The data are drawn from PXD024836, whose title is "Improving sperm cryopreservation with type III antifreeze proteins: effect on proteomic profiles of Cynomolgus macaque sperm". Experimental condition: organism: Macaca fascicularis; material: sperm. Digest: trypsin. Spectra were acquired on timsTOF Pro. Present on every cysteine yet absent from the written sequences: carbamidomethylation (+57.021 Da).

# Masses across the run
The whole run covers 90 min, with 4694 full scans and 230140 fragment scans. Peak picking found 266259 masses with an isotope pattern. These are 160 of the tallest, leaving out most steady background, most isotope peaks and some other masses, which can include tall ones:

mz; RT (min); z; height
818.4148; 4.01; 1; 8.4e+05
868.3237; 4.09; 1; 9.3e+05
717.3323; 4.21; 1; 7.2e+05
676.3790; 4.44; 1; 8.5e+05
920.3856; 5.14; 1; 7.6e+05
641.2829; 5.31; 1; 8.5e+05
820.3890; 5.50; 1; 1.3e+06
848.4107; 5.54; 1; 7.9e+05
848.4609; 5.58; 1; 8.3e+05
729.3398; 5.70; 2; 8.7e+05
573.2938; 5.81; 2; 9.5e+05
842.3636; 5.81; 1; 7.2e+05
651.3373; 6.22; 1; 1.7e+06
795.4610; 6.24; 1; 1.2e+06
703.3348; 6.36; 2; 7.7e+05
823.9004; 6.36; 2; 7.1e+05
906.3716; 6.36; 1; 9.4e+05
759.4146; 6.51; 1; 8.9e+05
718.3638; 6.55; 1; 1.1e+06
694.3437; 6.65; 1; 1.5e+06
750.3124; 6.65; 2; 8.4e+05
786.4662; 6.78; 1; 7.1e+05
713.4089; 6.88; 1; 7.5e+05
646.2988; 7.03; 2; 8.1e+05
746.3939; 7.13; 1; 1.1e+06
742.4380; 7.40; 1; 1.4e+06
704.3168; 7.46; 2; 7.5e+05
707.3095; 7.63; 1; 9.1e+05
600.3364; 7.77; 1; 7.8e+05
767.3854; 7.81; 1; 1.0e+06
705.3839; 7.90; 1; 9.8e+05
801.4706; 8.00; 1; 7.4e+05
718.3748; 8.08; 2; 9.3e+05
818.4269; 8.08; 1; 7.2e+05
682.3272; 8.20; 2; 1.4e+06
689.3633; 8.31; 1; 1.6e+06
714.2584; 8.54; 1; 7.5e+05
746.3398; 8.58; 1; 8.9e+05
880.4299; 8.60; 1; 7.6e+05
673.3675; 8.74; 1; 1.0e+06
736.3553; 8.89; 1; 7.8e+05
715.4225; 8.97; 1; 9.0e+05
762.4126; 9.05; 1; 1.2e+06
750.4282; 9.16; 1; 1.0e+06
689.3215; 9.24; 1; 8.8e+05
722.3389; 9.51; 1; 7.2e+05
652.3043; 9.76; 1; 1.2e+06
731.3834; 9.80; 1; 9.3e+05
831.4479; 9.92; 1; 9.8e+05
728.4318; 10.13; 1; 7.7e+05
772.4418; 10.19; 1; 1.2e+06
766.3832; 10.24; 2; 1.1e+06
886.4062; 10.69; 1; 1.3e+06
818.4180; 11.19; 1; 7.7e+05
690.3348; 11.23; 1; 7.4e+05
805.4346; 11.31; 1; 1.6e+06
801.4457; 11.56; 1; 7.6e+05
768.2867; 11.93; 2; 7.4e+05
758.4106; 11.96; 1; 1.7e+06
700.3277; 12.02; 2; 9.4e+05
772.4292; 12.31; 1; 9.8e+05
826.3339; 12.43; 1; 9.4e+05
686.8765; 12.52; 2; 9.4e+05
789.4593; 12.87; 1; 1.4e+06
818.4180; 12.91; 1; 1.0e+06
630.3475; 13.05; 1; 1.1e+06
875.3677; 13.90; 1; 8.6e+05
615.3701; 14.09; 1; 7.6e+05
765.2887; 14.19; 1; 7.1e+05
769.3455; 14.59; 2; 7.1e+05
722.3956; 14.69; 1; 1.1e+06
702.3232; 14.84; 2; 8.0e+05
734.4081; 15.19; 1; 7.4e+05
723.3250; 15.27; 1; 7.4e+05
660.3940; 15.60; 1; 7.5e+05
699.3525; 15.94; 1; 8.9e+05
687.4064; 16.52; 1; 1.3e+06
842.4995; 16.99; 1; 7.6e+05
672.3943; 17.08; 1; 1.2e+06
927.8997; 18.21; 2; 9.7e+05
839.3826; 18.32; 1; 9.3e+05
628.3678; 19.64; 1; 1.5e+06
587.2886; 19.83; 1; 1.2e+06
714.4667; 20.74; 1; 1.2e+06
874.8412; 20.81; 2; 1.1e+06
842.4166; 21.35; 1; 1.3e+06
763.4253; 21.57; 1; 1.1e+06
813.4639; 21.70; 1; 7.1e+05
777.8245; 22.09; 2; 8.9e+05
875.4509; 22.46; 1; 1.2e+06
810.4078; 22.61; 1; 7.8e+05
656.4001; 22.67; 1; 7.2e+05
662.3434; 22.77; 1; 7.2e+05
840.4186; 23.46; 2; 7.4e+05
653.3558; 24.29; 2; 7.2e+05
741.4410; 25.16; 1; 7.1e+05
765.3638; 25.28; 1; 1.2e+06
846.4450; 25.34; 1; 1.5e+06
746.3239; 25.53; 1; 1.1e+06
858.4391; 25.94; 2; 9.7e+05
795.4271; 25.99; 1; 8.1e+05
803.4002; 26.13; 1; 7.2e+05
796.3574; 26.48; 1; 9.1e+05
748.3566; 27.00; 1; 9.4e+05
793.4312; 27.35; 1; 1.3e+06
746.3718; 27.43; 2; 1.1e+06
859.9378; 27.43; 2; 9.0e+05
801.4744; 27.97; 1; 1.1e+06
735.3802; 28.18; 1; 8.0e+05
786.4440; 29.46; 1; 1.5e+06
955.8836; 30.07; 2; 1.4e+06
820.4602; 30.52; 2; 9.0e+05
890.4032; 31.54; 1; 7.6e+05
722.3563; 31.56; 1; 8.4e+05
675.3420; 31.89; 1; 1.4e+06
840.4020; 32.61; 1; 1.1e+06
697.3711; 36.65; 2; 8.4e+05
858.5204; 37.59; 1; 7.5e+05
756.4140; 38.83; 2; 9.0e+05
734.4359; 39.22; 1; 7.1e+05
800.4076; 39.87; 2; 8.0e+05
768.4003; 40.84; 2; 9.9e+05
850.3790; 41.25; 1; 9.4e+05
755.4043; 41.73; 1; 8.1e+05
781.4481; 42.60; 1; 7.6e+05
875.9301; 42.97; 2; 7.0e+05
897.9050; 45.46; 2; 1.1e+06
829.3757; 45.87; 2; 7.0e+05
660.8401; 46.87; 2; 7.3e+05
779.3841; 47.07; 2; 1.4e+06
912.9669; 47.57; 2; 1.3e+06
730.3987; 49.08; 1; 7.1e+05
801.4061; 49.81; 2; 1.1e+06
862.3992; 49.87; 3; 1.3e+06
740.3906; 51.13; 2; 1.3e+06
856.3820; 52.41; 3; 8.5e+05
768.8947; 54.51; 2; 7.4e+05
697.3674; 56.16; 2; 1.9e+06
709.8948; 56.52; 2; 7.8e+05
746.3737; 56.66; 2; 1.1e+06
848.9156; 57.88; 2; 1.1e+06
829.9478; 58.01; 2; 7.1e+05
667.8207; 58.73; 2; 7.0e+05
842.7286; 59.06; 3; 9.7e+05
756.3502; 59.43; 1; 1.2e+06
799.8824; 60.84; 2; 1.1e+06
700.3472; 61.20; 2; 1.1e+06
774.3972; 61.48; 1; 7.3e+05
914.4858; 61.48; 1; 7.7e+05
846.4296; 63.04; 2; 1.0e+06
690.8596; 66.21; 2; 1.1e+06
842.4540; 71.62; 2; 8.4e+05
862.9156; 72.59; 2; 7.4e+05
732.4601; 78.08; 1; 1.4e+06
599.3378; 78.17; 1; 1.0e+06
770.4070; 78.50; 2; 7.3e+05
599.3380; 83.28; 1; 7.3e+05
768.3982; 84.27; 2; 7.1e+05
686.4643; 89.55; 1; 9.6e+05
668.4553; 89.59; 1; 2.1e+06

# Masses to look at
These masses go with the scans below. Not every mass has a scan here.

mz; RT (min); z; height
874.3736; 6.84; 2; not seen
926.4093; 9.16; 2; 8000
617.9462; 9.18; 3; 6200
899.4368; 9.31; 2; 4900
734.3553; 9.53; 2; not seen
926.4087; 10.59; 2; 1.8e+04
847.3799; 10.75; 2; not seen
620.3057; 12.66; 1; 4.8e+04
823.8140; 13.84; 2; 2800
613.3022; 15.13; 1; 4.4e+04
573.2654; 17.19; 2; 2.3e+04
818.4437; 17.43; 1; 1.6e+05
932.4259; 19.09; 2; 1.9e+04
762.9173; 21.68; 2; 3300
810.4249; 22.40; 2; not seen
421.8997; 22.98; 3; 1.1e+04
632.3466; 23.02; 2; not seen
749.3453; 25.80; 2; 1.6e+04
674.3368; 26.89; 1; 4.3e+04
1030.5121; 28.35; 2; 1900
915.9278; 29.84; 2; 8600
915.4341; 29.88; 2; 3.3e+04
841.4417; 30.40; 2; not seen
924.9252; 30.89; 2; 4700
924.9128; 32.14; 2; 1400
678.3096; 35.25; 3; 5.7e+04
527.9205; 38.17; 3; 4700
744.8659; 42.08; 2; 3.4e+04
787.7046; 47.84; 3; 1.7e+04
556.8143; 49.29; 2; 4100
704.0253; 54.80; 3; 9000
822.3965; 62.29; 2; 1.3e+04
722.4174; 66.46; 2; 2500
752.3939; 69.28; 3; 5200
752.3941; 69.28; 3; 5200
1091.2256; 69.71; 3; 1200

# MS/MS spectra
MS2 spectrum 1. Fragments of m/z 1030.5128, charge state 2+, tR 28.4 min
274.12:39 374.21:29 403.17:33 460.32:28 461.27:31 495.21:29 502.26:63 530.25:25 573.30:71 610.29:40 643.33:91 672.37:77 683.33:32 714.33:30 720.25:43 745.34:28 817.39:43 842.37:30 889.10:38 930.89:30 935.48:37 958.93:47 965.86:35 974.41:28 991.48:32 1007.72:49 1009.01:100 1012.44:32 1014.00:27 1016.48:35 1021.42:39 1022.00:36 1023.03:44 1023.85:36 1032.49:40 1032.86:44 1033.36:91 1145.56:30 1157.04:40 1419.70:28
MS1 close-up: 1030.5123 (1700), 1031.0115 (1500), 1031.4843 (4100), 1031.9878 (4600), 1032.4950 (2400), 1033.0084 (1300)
Candidate: unidentified

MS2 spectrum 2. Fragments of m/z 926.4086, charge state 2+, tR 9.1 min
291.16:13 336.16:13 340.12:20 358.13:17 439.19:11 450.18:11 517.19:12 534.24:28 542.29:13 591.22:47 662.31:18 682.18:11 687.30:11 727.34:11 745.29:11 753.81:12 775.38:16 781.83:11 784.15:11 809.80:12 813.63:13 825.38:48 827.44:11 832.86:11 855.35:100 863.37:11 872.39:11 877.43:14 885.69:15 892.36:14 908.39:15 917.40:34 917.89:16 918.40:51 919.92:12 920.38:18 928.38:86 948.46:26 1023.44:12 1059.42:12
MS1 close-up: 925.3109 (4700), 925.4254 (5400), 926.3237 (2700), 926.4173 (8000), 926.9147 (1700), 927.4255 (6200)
Candidate: SDHHNWQATLQNESGK
How sure: 0.70
Lower-ranked matches: other, probability 0.30
Peaks accounted for: 291.16 -> y3 +SGK, 534.24 -> y5 +NE, 662.31 -> y6 +Q, 775.38 -> y7 +L, 825.38 -> y14^2, 340.12 -> b3 +SDH, 591.22 -> b5 +HN, 1059.42 -> b9-H2O, 917.40 -> precursor-H2O^2, 917.89 -> precursor-NH3^2

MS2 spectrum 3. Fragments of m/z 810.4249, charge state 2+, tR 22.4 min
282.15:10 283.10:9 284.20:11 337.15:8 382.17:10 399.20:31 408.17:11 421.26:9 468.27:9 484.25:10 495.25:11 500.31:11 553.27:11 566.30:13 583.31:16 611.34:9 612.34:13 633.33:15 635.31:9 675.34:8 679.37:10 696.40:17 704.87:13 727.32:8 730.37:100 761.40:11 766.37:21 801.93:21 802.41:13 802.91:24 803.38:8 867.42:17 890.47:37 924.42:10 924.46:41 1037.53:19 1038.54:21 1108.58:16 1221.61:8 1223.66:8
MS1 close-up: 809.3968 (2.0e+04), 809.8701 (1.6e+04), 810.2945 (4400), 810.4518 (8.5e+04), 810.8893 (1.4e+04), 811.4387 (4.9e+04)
Candidate: VNGGAIALGHPLGGSGSR
How sure: 0.90
Peaks accounted for: 633.33 -> y7, 730.37 -> y8 +P, 867.42 -> y9 +H, 924.46 -> y10 +G, 1037.53 -> y11 +L, 1108.58 -> y12 +A, 611.34 -> y13^2 +I, 399.20 -> b5, 583.31 -> b7 +IA, 696.40 -> b8 +L, 890.47 -> b10 +GH, 382.17 -> b5-NH3, 495.25 -> b6-NH3, 566.30 -> b7-NH3, 679.37 -> b8-NH3, 801.93 -> precursor-NH3^2, 1038.54 -> y11+i

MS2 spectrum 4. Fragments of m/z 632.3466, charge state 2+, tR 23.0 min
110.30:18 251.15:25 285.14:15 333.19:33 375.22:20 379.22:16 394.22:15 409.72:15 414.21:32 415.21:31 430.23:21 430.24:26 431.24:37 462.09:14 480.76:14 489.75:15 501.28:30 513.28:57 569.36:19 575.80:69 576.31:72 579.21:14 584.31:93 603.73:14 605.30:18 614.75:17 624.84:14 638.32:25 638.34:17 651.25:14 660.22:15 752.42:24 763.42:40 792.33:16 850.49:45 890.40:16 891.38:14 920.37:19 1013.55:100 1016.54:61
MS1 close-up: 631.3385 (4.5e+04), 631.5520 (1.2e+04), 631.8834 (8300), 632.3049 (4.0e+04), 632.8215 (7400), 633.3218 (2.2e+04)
Candidate: IHYVIHAPWK
How sure: 0.99
Peaks accounted for: 333.19 -> y2 +WK, 430.24 -> y3 +P, 501.28 -> y4 +A, 638.34 -> y5 +H, 850.49 -> y7 +VI, 1013.55 -> y8 +Y, 575.80 -> y9^2 +H, 251.15 -> b2 +IH, 414.21 -> b3 +Y, 513.28 -> b4 +V, 763.42 -> b6 +IH, 576.31 -> y9^2+i

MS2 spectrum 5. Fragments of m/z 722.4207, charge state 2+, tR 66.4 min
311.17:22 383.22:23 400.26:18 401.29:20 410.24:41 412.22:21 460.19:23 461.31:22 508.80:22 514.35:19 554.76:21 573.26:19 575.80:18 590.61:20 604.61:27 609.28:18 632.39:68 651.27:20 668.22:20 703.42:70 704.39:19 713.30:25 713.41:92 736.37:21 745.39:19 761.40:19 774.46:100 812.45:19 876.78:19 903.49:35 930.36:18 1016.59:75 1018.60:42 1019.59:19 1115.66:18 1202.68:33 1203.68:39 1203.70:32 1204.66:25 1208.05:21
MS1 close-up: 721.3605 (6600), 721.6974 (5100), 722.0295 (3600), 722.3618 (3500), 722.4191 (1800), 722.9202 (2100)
Candidate: QISVLEAATASILK
How sure: 0.90
Peaks accounted for: 632.39 -> y6, 703.42 -> y7 +A, 774.46 -> y8 +A, 903.49 -> y9 +E, 1016.59 -> y10 +L, 508.80 -> y10^2, 1115.66 -> y11 +V, 1202.68 -> y12 +S, 812.45 -> b8, 311.17 -> b3-H2O, 410.24 -> b4-H2O, 713.41 -> precursor-H2O^2, 1203.68 -> y12+i

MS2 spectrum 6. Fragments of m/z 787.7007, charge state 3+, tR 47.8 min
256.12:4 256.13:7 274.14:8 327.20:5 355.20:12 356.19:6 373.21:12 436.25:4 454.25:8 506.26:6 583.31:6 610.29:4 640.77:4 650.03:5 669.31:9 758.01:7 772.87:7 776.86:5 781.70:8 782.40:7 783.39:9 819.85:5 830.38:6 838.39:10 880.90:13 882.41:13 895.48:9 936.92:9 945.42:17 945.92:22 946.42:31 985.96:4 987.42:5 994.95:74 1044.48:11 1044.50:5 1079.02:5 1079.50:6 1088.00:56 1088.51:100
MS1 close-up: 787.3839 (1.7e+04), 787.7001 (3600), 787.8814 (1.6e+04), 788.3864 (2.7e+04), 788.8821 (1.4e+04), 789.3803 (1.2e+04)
Candidate: SVSVVETDYDHYALLYSQGSK
How sure: 0.99
Peaks accounted for: 506.26 -> y5, 669.31 -> y6 +Y, 782.40 -> y7 +L, 895.48 -> y8 +L, 772.87 -> y13^2, 830.38 -> y14^2 +D, 880.90 -> y15^2 +T, 945.42 -> y16^2 +E, 994.95 -> y17^2 +V, 1044.50 -> y18^2 +V, 1088.00 -> y19^2 +S, 274.14 -> b3 +SVS, 373.21 -> b4 +V, 936.92 -> y16-NH3^2, 985.96 -> y17-H2O^2, 1079.02 -> y19-H2O^2, 1079.50 -> y19-NH3^2, 256.13 -> b3-H2O, 355.20 -> b4-H2O, 454.25 -> b5-H2O, 583.31 -> b6-H2O, 781.70 -> precursor-H2O^3, 945.92 -> y16^2+i, 946.42 -> y16^2+2i, 1088.51 -> y19^2+i

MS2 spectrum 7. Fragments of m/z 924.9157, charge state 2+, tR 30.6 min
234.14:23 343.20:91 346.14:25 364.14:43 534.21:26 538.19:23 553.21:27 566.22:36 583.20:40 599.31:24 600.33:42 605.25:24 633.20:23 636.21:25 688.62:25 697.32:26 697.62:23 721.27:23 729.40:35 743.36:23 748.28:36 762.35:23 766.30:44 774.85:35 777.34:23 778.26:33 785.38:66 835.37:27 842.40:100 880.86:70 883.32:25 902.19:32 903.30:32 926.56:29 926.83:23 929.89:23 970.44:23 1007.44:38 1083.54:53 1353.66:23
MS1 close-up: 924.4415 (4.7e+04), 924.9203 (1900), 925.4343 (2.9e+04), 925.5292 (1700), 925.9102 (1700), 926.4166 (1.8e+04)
Candidate: EAYMGN[+0.9840]VLQGGEGQAPAR
How sure: 0.35
Lower-ranked matches: other, probability 0.65
Peaks accounted for: 343.20 -> y3 +PAR, 599.31 -> y6 +GQA, 785.38 -> y8 +GE, 842.40 -> y9 +G, 1083.54 -> y11 +LQ, 743.36 -> y15^2, 364.14 -> b3 +EAY, 766.30 -> b7, 1007.44 -> b9 +LQ, 748.28 -> b7-H2O

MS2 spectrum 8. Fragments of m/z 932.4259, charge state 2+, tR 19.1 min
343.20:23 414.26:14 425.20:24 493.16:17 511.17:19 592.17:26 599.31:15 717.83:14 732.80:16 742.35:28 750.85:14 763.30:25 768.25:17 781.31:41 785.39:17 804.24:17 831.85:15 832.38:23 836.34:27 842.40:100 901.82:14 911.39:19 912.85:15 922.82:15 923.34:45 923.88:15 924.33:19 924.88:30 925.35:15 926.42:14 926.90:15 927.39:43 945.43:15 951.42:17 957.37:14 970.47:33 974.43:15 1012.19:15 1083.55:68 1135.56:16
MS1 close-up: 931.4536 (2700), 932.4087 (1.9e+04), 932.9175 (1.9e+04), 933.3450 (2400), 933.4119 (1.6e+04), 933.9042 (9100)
Candidate: EAYM[+15.9949]GNVLQGGEGQAPAR
How sure: 0.90
Peaks accounted for: 343.20 -> y3 +PAR, 599.31 -> y6 +GQA, 785.39 -> y8 +GE, 842.40 -> y9 +G, 970.47 -> y10 +Q, 1083.55 -> y11 +L, 750.85 -> y15^2, 832.38 -> y16^2 +Y, 511.17 -> b4, 781.31 -> b7 +GNV, 742.35 -> y15-NH3^2, 493.16 -> b4-H2O, 763.30 -> b7-H2O

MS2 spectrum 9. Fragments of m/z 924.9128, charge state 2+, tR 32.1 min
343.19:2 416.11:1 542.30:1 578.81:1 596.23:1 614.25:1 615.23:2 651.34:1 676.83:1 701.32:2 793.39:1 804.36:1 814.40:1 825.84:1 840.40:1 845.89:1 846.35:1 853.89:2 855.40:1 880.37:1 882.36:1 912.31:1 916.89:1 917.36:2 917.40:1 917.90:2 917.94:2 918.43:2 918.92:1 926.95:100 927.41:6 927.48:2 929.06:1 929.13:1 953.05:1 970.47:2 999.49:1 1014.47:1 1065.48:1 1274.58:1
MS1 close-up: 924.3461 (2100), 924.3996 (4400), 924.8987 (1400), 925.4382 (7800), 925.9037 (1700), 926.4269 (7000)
Candidate: EAYMGN[+0.9840]VLQGGEGQAPAR
How sure: 0.35
Lower-ranked matches: other, probability 0.65
Peaks accounted for: 542.30 -> y5, 970.47 -> y10

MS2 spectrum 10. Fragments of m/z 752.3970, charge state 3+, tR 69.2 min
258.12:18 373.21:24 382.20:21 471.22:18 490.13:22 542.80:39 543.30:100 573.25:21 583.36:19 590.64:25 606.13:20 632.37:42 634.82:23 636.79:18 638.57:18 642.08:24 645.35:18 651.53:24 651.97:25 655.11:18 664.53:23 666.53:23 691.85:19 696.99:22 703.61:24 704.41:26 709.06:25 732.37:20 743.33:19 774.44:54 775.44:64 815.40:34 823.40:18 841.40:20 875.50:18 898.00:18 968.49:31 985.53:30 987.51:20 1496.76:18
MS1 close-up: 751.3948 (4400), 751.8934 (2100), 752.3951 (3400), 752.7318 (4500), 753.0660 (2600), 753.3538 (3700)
Candidate: LIDAETTAVAWPNVAAVSITGR
How sure: 0.60
Lower-ranked matches: other, probability 0.40
Peaks accounted for: 632.37 -> y6, 774.44 -> y8 +AA, 542.80 -> y11^2 +PNV, 815.40 -> b8, 985.53 -> b10 +VA

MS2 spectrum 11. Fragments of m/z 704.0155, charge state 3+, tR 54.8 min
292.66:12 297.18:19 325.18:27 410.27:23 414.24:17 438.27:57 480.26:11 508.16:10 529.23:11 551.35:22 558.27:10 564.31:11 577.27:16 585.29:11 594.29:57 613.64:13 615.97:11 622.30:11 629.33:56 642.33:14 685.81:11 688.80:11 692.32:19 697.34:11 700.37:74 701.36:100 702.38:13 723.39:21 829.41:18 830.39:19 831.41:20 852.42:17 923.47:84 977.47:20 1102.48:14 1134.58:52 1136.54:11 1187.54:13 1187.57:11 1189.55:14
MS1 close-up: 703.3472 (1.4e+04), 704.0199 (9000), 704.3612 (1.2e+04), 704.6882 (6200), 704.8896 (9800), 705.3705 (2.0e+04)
Candidate: PGGLLLGDEAPNFEANTT[-18.0106]VGR
How sure: 0.75
Lower-ranked matches: PGGLLLGDEAPNFEANT[-18.0106]TVGR, probability 0.10; other, probability 0.15
Localization is not certain.
Peaks accounted for under the best match: 414.24 -> y4, 629.33 -> y6 +NT, 700.37 -> y7 +A, 829.41 -> y8 +E, 1187.57 -> y11 +PNF, 594.29 -> y11^2, 325.18 -> b4, 438.27 -> b5 +L, 551.35 -> b6 +L, 723.39 -> b8 +GD, 852.42 -> b9 +E, 923.47 -> b10 +A, 1134.58 -> b12 +PN, 585.29 -> y11-H2O^2, 685.81 -> y13-NH3^2, 410.27 -> a5

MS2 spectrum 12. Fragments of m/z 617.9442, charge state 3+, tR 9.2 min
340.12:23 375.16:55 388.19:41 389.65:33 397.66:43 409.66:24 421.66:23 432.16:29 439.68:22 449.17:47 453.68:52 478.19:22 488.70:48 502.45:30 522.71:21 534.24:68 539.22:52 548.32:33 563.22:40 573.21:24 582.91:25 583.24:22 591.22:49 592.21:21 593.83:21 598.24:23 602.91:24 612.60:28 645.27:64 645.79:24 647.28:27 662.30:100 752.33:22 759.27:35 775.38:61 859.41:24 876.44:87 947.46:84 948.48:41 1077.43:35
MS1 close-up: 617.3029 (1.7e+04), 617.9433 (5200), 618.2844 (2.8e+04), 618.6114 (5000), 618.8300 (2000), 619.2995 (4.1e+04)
Candidate: SDHHNWQATLQNESGK
How sure: 0.90
Peaks accounted for: 534.24 -> y5, 662.30 -> y6 +Q, 775.38 -> y7 +L, 388.19 -> y7^2, 876.44 -> y8 +T, 947.46 -> y9 +A, 340.12 -> b3 +SDH, 591.22 -> b5 +HN, 488.70 -> b8^2 +WQA, 1077.43 -> b9 +T, 539.22 -> b9^2, 645.27 -> y6-NH3, 859.41 -> y8-NH3, 573.21 -> b5-H2O, 759.27 -> b6-H2O, 563.22 -> a5

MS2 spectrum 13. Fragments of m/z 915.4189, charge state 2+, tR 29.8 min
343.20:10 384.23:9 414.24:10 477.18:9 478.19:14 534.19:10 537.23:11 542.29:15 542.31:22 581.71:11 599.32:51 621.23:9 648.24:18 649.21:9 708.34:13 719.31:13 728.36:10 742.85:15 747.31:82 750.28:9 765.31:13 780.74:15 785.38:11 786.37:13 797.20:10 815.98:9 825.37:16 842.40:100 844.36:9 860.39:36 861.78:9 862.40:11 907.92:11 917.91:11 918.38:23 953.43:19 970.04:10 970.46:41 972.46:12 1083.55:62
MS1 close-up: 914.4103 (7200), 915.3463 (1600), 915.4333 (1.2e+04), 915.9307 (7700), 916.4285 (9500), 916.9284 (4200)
Relative to scan 8, this peptide measures about 34.01 Da lighter. Shared peaks include scan 8's y3, y6, y8, y9, y10 and y11. Moved by the same mass: that scan's b7 to 747.31.
Candidate: [-18.0106]-EAYMGNVLQGGEGQAPAR
How sure: 0.75
Lower-ranked matches: other, probability 0.25
Peaks accounted for: 343.20 -> y3 +PAR, 414.24 -> y4 +A, 542.31 -> y5 +Q, 599.32 -> y6 +G, 728.36 -> y7 +E, 785.38 -> y8 +G, 842.40 -> y9 +G, 970.46 -> y10 +Q, 1083.55 -> y11 +L, 742.85 -> y15^2, 477.18 -> b4, 534.19 -> b5 +G, 648.24 -> b6 +N, 747.31 -> b7 +V, 860.39 -> b8 +L, 825.37 -> y9-NH3, 953.43 -> y10-NH3, 719.31 -> a7

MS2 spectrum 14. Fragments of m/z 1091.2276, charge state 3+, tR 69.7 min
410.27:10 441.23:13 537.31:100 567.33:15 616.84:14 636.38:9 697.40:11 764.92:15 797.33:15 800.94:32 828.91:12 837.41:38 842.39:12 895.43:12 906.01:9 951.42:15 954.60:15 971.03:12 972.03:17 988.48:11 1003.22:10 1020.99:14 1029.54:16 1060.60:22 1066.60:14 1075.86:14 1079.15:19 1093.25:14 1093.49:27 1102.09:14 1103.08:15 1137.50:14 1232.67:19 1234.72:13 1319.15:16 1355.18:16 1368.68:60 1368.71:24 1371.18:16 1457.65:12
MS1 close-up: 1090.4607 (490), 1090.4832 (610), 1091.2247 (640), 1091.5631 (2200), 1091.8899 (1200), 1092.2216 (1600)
Candidate: KPAAGLSAAPVPTAPAAGAPLMDFGNDFVPPAPR
How sure: 0.60
Lower-ranked matches: other, probability 0.40
Peaks accounted for: 537.31 -> y5, 636.38 -> y6 +V, 1060.60 -> b12, 1232.67 -> b14 +TA, 616.84 -> b14^2, 764.92 -> b18^2, 971.03 -> b22^2, 1102.09 -> b24^2 +DF, 441.23 -> y8-NH3^2

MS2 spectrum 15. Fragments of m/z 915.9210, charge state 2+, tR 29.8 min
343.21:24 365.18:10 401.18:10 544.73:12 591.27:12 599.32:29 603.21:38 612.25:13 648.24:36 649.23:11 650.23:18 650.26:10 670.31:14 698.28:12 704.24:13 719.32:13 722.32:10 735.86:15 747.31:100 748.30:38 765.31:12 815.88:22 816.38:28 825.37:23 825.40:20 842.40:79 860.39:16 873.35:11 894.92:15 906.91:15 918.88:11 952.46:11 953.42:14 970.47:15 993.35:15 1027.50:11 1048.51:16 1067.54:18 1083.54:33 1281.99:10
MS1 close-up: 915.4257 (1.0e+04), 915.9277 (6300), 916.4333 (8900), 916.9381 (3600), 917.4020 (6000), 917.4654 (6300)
Candidate: not identified

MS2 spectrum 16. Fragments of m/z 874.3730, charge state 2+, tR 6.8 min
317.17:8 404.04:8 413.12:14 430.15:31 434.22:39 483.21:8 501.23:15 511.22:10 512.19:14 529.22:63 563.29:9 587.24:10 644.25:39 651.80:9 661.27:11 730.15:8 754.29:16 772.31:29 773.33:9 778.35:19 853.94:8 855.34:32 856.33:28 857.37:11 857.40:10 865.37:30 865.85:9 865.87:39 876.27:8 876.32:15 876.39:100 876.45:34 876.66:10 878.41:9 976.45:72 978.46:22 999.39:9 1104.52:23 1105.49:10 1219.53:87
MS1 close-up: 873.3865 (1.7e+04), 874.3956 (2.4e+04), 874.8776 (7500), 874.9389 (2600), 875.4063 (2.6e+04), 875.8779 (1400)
Candidate: ADDQVDQTPSEQTEGK
How sure: 0.90
Peaks accounted for: 434.22 -> y4, 778.35 -> y7 +SEQ, 976.45 -> y9 +TP, 1219.53 -> y11 +DQ, 430.15 -> b4, 529.22 -> b5 +V, 644.25 -> b6 +D, 772.31 -> b7 +Q, 413.12 -> b4-NH3, 512.19 -> b5-NH3, 754.29 -> b7-H2O, 855.34 -> b8-H2O, 856.33 -> b8-NH3, 501.23 -> a5, 865.37 -> precursor-H2O^2, 865.87 -> precursor-H2O^2+i

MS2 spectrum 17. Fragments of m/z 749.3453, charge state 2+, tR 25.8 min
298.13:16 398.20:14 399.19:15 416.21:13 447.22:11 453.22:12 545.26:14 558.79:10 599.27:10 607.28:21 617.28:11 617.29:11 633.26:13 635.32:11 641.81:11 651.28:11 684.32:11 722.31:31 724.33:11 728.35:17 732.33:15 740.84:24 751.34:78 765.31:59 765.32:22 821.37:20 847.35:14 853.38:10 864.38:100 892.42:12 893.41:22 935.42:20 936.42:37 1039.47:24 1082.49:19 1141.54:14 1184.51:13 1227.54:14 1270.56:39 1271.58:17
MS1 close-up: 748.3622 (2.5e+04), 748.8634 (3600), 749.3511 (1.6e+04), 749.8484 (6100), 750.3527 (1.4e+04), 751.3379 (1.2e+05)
Candidate: NLSTFAVDGK[+43.0058]DCK
How sure: 0.25
Lower-ranked matches: NLSTFAVDGKDCK[+43.0058], probability 0.15; other, probability 0.60
Localization is not certain.
Peaks accounted for under the best match: 765.32 -> y6, 864.38 -> y7 +V, 935.42 -> y8 +A, 1082.49 -> y9 +F, 1270.56 -> y11 +ST, 416.21 -> b4, 633.26 -> y5-NH3, 847.35 -> y7-NH3, 298.13 -> b3-NH3, 398.20 -> b4-H2O, 545.26 -> b5-H2O, 617.29 -> b6-NH3, 740.84 -> precursor-NH3^2

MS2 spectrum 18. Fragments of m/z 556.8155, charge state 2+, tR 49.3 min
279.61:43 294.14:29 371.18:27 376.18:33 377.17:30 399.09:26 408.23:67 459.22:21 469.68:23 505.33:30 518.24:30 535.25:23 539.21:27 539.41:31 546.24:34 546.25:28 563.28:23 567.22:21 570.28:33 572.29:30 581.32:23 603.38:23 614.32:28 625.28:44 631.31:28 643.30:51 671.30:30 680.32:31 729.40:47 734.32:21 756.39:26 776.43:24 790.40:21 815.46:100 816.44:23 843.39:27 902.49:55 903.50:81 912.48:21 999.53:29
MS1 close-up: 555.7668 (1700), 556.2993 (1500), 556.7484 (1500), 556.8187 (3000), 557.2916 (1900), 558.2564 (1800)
Candidate: IPSPDVFLPK
How sure: 0.75
Lower-ranked matches: other, probability 0.25
Peaks accounted for: 603.38 -> y5, 815.46 -> y7 +PD, 408.23 -> y7^2, 902.49 -> y8 +S, 999.53 -> y9 +P, 756.39 -> b7, 459.22 -> int(PDVF), 643.30 -> int(PSPDVF)

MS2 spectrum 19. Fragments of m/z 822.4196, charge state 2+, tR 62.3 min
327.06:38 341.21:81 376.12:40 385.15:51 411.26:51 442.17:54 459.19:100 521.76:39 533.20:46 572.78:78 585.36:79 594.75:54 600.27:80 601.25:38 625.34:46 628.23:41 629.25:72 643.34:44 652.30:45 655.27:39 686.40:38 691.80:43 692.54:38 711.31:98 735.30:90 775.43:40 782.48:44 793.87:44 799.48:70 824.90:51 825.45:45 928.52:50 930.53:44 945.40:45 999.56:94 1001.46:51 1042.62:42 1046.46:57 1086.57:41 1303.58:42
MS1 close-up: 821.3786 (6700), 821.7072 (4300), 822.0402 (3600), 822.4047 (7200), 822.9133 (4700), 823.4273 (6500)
Candidate: ALCNWAELTPEVLK
How sure: 0.80
Lower-ranked matches: other, probability 0.20
Peaks accounted for: 585.36 -> y5, 686.40 -> y6 +T, 799.48 -> y7 +L, 999.56 -> y9 +AE, 442.17 -> b4-NH3

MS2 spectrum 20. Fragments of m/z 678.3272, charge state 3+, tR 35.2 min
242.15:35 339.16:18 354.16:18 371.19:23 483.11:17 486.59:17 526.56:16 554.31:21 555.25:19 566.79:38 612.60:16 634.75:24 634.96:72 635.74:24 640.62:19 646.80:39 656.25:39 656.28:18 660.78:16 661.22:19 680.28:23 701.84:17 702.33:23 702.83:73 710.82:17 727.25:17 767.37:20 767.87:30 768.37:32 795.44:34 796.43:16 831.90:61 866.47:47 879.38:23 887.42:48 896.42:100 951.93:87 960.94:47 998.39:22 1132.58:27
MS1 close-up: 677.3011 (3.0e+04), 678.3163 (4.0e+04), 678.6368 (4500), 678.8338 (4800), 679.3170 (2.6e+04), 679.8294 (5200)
Candidate: LQEELQCHEAELQHLR
How sure: 0.90
Peaks accounted for: 795.44 -> y6, 866.47 -> y7 +A, 1132.58 -> y9 +HE, 566.79 -> y9^2, 646.80 -> y10^2 +C, 767.37 -> y12^2 +LQ, 831.90 -> y13^2 +E, 896.42 -> y14^2 +E, 242.15 -> b2 +LQ, 371.19 -> b3 +E, 701.84 -> y11-H2O^2, 702.33 -> y11-NH3^2, 887.42 -> y14-H2O^2, 951.93 -> y15-NH3^2, 354.16 -> b3-NH3, 767.87 -> y12^2+i, 768.37 -> y12^2+2i

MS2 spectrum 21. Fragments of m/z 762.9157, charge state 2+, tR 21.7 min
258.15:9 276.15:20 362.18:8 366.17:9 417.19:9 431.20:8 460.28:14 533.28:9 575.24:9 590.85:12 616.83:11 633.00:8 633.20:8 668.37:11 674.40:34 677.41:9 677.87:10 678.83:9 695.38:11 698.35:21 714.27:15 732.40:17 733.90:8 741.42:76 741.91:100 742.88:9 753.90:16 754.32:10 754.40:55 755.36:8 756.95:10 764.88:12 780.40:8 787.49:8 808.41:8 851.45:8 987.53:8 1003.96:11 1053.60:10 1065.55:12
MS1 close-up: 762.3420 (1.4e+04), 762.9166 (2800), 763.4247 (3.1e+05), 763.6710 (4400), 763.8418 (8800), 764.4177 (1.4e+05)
Candidate: [+43.0058]-ATEKQHITLALEK
How sure: 0.25
Lower-ranked matches: other, probability 0.75
Peaks accounted for: 276.15 -> y2 +EK, 460.28 -> y4 +AL, 674.40 -> y6 +TL, 787.49 -> y7 +I, 590.85 -> y10^2 +KQH, 851.45 -> b7, 1065.55 -> b9 +TL, 533.28 -> b9^2, 258.15 -> y2-H2O, 616.83 -> b11-NH3^2, 753.90 -> precursor-H2O^2, 754.40 -> precursor-NH3^2

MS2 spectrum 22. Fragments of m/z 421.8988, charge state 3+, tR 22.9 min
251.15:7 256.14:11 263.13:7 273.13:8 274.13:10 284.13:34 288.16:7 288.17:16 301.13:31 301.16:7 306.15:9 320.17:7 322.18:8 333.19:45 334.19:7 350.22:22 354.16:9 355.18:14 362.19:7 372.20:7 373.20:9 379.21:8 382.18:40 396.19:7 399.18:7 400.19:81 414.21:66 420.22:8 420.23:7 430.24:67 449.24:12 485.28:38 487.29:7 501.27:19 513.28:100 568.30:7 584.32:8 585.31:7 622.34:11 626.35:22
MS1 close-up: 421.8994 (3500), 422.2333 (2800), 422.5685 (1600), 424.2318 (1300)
The same neutral mass as scan 4, at another charge and at about the same time. The peaks in common include that scan's b2, b3, b4, y2, y3 and y4.
Candidate: IHYVIHAPWK
How sure: 0.99
Peaks accounted for: 333.19 -> y2 +WK, 430.24 -> y3 +P, 501.27 -> y4 +A, 251.15 -> b2 +IH, 414.21 -> b3 +Y, 513.28 -> b4 +V, 626.35 -> b5 +I, 373.20 -> b6-H2O^2, 485.28 -> a4, 256.14 -> int(PW-CO), 284.13 -> int(PW), 306.15 -> int(HAP), 400.19 -> int(HYV)

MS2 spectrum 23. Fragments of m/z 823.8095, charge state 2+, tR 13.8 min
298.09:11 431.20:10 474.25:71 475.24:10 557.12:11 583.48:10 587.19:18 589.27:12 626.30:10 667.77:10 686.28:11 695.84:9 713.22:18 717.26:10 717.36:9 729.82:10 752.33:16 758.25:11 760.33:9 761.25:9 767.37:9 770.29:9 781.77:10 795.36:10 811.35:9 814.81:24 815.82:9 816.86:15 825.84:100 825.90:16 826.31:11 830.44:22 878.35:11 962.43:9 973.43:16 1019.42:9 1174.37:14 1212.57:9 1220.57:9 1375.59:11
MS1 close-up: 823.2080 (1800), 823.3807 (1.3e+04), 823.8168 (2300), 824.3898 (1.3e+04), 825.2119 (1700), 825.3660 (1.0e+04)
Candidate: CHYCHEGNDPETK
How sure: 0.70
Lower-ranked matches: other, probability 0.30
Peaks accounted for: 474.25 -> y4, 589.27 -> y5 +D, 760.33 -> y7 +GN, 298.09 -> b2 +CH, 758.25 -> b5 +YCH, 587.19 -> b9^2, 686.28 -> y6-NH3, 814.81 -> precursor-H2O^2

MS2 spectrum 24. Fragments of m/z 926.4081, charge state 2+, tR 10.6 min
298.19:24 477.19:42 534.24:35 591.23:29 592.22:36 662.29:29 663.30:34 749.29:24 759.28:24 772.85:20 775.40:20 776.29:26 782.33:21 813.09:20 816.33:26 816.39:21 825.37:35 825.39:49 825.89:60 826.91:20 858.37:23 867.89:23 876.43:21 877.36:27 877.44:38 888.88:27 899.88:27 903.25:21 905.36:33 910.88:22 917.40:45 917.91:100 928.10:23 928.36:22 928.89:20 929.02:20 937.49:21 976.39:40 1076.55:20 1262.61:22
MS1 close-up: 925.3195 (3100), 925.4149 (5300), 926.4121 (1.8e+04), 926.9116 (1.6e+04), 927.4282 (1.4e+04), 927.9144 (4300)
Same neutral mass as scan 12, in a different charge state. Shared peaks include that scan's b5, y5 and y8.
Candidate: SDHHNWQATLQNESGK
How sure: 0.60
Lower-ranked matches: other, probability 0.40
Peaks accounted for: 534.24 -> y5, 775.40 -> y7 +LQ, 876.43 -> y8 +T, 825.39 -> y14^2, 477.19 -> b4, 591.23 -> b5 +N, 905.36 -> b7 +WQ, 976.39 -> b8 +A, 816.39 -> y14-H2O^2, 759.28 -> b6-H2O, 816.33 -> b14-NH3^2, 877.36 -> a7, 917.40 -> precursor-H2O^2, 917.91 -> precursor-NH3^2, 825.89 -> y14^2+i

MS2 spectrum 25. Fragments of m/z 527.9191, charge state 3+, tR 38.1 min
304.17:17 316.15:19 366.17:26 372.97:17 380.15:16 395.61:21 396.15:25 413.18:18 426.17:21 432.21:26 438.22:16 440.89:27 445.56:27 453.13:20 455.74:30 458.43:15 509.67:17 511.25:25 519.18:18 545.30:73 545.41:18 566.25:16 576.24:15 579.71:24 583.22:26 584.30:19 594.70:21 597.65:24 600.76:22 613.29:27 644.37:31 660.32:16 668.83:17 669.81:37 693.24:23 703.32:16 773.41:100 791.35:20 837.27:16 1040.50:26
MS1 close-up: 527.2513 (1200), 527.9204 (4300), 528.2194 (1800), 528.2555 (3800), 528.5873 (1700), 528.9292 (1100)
Candidate: DLQWEHEVLEQR
How sure: 0.99
Peaks accounted for: 432.21 -> y3 +EQR, 545.30 -> y4 +L, 644.37 -> y5 +V, 773.41 -> y6 +E, 455.74 -> y7^2 +H, 613.29 -> y9^2 +WE, 511.25 -> y8-H2O^2, 366.17 -> int(HEV), 396.15 -> int(EHE)

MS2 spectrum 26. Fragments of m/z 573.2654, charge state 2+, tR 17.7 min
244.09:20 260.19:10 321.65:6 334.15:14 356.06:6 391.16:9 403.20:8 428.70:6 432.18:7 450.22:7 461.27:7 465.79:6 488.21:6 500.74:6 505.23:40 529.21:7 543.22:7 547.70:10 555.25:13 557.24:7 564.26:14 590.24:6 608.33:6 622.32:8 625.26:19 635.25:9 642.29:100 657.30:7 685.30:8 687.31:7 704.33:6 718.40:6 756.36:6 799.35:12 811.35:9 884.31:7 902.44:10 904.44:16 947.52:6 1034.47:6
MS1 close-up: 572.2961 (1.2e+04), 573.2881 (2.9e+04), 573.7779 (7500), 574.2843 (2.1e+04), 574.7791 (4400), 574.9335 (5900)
Candidate: ENFIHSENR
How sure: 0.95
Peaks accounted for: 505.23 -> y4, 642.29 -> y5 +H, 321.65 -> y5^2, 902.44 -> y7 +FI, 244.09 -> b2 +EN, 391.16 -> b3 +F, 488.21 -> y4-NH3, 625.26 -> y5-NH3, 564.26 -> precursor-H2O^2

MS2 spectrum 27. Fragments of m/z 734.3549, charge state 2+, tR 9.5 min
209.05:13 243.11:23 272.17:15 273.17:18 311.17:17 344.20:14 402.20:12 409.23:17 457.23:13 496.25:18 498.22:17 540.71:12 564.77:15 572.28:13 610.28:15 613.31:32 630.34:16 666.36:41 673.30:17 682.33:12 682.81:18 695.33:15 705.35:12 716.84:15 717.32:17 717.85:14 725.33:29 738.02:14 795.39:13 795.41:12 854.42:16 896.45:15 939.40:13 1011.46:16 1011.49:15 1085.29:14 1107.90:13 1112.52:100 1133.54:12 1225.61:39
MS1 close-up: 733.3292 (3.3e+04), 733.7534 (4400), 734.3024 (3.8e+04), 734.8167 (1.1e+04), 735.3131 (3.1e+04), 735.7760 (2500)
Candidate: NQITDTEGISHPR
How sure: 0.99
Peaks accounted for: 272.17 -> y2 +PR, 409.23 -> y3 +H, 496.25 -> y4 +S, 666.36 -> y6 +GI, 795.41 -> y7 +E, 896.45 -> y8 +T, 1011.49 -> y9 +D, 1112.52 -> y10 +T, 1225.61 -> y11 +I, 613.31 -> y11^2, 243.11 -> b2 +NQ, 457.23 -> b4 +IT, 572.28 -> b5 +D, 673.30 -> b6 +T

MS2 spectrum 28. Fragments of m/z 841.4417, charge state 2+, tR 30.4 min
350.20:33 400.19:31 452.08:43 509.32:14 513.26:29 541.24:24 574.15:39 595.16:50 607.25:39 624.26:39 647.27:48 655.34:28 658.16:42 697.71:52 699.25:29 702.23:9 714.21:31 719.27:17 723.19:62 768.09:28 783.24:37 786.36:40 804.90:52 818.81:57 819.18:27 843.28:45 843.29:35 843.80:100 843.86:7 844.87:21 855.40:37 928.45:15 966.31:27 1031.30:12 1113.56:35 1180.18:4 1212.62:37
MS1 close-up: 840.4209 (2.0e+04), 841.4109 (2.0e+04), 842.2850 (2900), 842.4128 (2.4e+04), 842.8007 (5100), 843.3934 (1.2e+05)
Candidate: VEQLVGKPALDMEPR
How sure: 0.75
Lower-ranked matches: other, probability 0.25
Peaks accounted for: 647.27 -> y5, 928.45 -> y8 +PAL, 1113.56 -> y10 +GK, 1212.62 -> y11 +V, 509.32 -> b10-H2O^2

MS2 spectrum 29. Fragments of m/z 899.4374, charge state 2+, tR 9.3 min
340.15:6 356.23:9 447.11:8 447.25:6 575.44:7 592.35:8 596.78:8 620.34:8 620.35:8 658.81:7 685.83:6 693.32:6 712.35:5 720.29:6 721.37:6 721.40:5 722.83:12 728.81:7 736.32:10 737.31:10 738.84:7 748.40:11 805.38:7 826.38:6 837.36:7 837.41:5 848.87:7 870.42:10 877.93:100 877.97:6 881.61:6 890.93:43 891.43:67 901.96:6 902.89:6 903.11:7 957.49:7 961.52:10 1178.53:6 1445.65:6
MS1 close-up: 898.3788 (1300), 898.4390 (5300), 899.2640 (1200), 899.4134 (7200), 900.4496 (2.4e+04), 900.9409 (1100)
Candidate: LQLQHQNVTCEK[+43.0058]EK
How sure: 0.35
Lower-ranked matches: other, probability 0.65
Peaks accounted for: 447.25 -> y3 +K[+43.0058]EK, 736.32 -> y5 +CE, 837.36 -> y6 +T, 1178.53 -> y9 +QNV, 620.35 -> b5, 748.40 -> b6 +Q, 961.52 -> b8 +NV, 826.38 -> b13^2, 592.35 -> a5, 890.93 -> precursor-NH3^2, 891.43 -> precursor-NH3^2+i

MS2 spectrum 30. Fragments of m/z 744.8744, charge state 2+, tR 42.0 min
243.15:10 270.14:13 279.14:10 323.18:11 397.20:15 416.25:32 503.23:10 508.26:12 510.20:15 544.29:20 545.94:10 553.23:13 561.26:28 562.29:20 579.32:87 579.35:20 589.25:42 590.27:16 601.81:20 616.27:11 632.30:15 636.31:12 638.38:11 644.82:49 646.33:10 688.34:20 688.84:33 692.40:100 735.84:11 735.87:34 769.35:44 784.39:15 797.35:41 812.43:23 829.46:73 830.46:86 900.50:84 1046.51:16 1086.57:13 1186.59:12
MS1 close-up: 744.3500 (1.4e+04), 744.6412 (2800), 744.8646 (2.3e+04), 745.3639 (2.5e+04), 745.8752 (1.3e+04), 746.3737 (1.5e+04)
Candidate: LSSDWAHLYLQR
How sure: 0.99
Peaks accounted for: 416.25 -> y3 +LQR, 579.32 -> y4 +Y, 692.40 -> y5 +L, 829.46 -> y6 +H, 900.50 -> y7 +A, 1086.57 -> y8 +W, 644.82 -> y10^2 +SD, 688.34 -> y11^2 +S, 589.25 -> b5, 797.35 -> b7 +AH, 1186.59 -> b10 +LYL, 562.29 -> y4-NH3, 812.43 -> y6-NH3, 636.31 -> y10-NH3^2, 270.14 -> b3-H2O, 561.26 -> a5, 769.35 -> a7, 735.87 -> precursor-H2O^2, 508.26 -> int(WAHL), 510.20 -> int(DWAH)

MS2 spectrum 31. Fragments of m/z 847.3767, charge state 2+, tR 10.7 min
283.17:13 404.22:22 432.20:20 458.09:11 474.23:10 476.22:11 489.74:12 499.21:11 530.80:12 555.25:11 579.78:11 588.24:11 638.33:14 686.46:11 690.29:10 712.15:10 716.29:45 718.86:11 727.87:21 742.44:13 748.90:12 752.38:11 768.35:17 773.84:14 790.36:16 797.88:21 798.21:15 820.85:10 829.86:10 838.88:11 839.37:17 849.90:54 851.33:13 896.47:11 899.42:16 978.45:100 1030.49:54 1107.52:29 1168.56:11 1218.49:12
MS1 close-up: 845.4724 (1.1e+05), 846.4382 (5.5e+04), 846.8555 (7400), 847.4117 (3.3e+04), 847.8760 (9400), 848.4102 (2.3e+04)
Candidate: ASGGWQEPENPHTQR
How sure: 0.90
Peaks accounted for: 404.22 -> y3 +TQR, 638.33 -> y5 +PH, 752.38 -> y6 +N, 978.45 -> y8 +PE, 489.74 -> y8^2, 1107.52 -> y9 +E, 768.35 -> y13^2, 716.29 -> b7, 838.88 -> precursor-NH3^2

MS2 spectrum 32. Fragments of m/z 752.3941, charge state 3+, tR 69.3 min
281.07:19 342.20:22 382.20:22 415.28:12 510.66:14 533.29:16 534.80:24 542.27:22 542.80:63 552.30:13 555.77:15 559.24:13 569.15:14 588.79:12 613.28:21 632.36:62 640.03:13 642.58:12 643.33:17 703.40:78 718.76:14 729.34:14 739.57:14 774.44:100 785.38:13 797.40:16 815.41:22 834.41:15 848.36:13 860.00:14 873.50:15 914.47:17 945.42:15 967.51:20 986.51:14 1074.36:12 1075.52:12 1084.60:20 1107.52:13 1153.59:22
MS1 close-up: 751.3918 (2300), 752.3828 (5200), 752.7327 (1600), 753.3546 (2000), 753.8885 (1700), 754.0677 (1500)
Candidate: LIDAETTAVAWPNVAAVSITGR
How sure: 0.90
Peaks accounted for: 533.29 -> y5, 632.36 -> y6 +V, 703.40 -> y7 +A, 774.44 -> y8 +A, 873.50 -> y9 +V, 1084.60 -> y11 +PN, 542.80 -> y11^2, 342.20 -> b3 +LID, 542.27 -> b5 +AE, 643.33 -> b6 +T, 815.41 -> b8 +TA, 914.47 -> b9 +V, 797.40 -> b8-H2O, 967.51 -> b10-H2O, 1153.59 -> b11-H2O, 382.20 -> int(PNVA)

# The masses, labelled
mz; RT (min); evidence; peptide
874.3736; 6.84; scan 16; ADDQVDQTPSEQTEGK
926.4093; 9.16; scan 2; SDHHNWQATLQNESGK (uncertain)
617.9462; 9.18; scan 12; SDHHNWQATLQNESGK
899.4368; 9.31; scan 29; LQLQHQNVTCEK[+43.0058]EK (only a guess)
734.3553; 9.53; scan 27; NQITDTEGISHPR
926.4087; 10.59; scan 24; SDHHNWQATLQNESGK (uncertain)
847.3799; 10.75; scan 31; ASGGWQEPENPHTQR
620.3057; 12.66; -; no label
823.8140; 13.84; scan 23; CHYCHEGNDPETK (uncertain)
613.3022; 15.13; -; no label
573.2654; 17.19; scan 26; ENFIHSENR
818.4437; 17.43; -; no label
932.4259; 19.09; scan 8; EAYM[+15.9949]GNVLQGGEGQAPAR
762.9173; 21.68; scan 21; [+43.0058]-ATEKQHITLALEK (only a guess)
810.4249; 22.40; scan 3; VNGGAIALGHPLGGSGSR
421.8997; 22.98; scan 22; IHYVIHAPWK
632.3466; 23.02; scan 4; IHYVIHAPWK
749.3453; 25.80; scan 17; NLSTFAVDGK[+43.0058]DCK (only a guess)
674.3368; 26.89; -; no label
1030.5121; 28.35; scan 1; no label
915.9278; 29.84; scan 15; no label
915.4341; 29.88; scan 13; [-18.0106]-EAYMGNVLQGGEGQAPAR (uncertain)
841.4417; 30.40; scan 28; VEQLVGKPALDMEPR (uncertain)
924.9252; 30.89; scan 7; EAYMGN[+0.9840]VLQGGEGQAPAR (only a guess)
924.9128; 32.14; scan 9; EAYMGN[+0.9840]VLQGGEGQAPAR (only a guess)
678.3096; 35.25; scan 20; LQEELQCHEAELQHLR
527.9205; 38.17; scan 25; DLQWEHEVLEQR
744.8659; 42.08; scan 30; LSSDWAHLYLQR
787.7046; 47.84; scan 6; SVSVVETDYDHYALLYSQGSK
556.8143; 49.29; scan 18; IPSPDVFLPK (uncertain)
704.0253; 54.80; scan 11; PGGLLLGDEAPNFEANTT[-18.0106]VGR (site uncertain)
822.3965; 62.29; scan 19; ALCNWAELTPEVLK (uncertain)
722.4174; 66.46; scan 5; QISVLEAATASILK
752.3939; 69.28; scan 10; LIDAETTAVAWPNVAAVSITGR (uncertain)
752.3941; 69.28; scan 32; LIDAETTAVAWPNVAAVSITGR
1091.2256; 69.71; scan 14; KPAAGLSAAPVPTAPAAGAPLMDFGNDFVPPAPR (uncertain)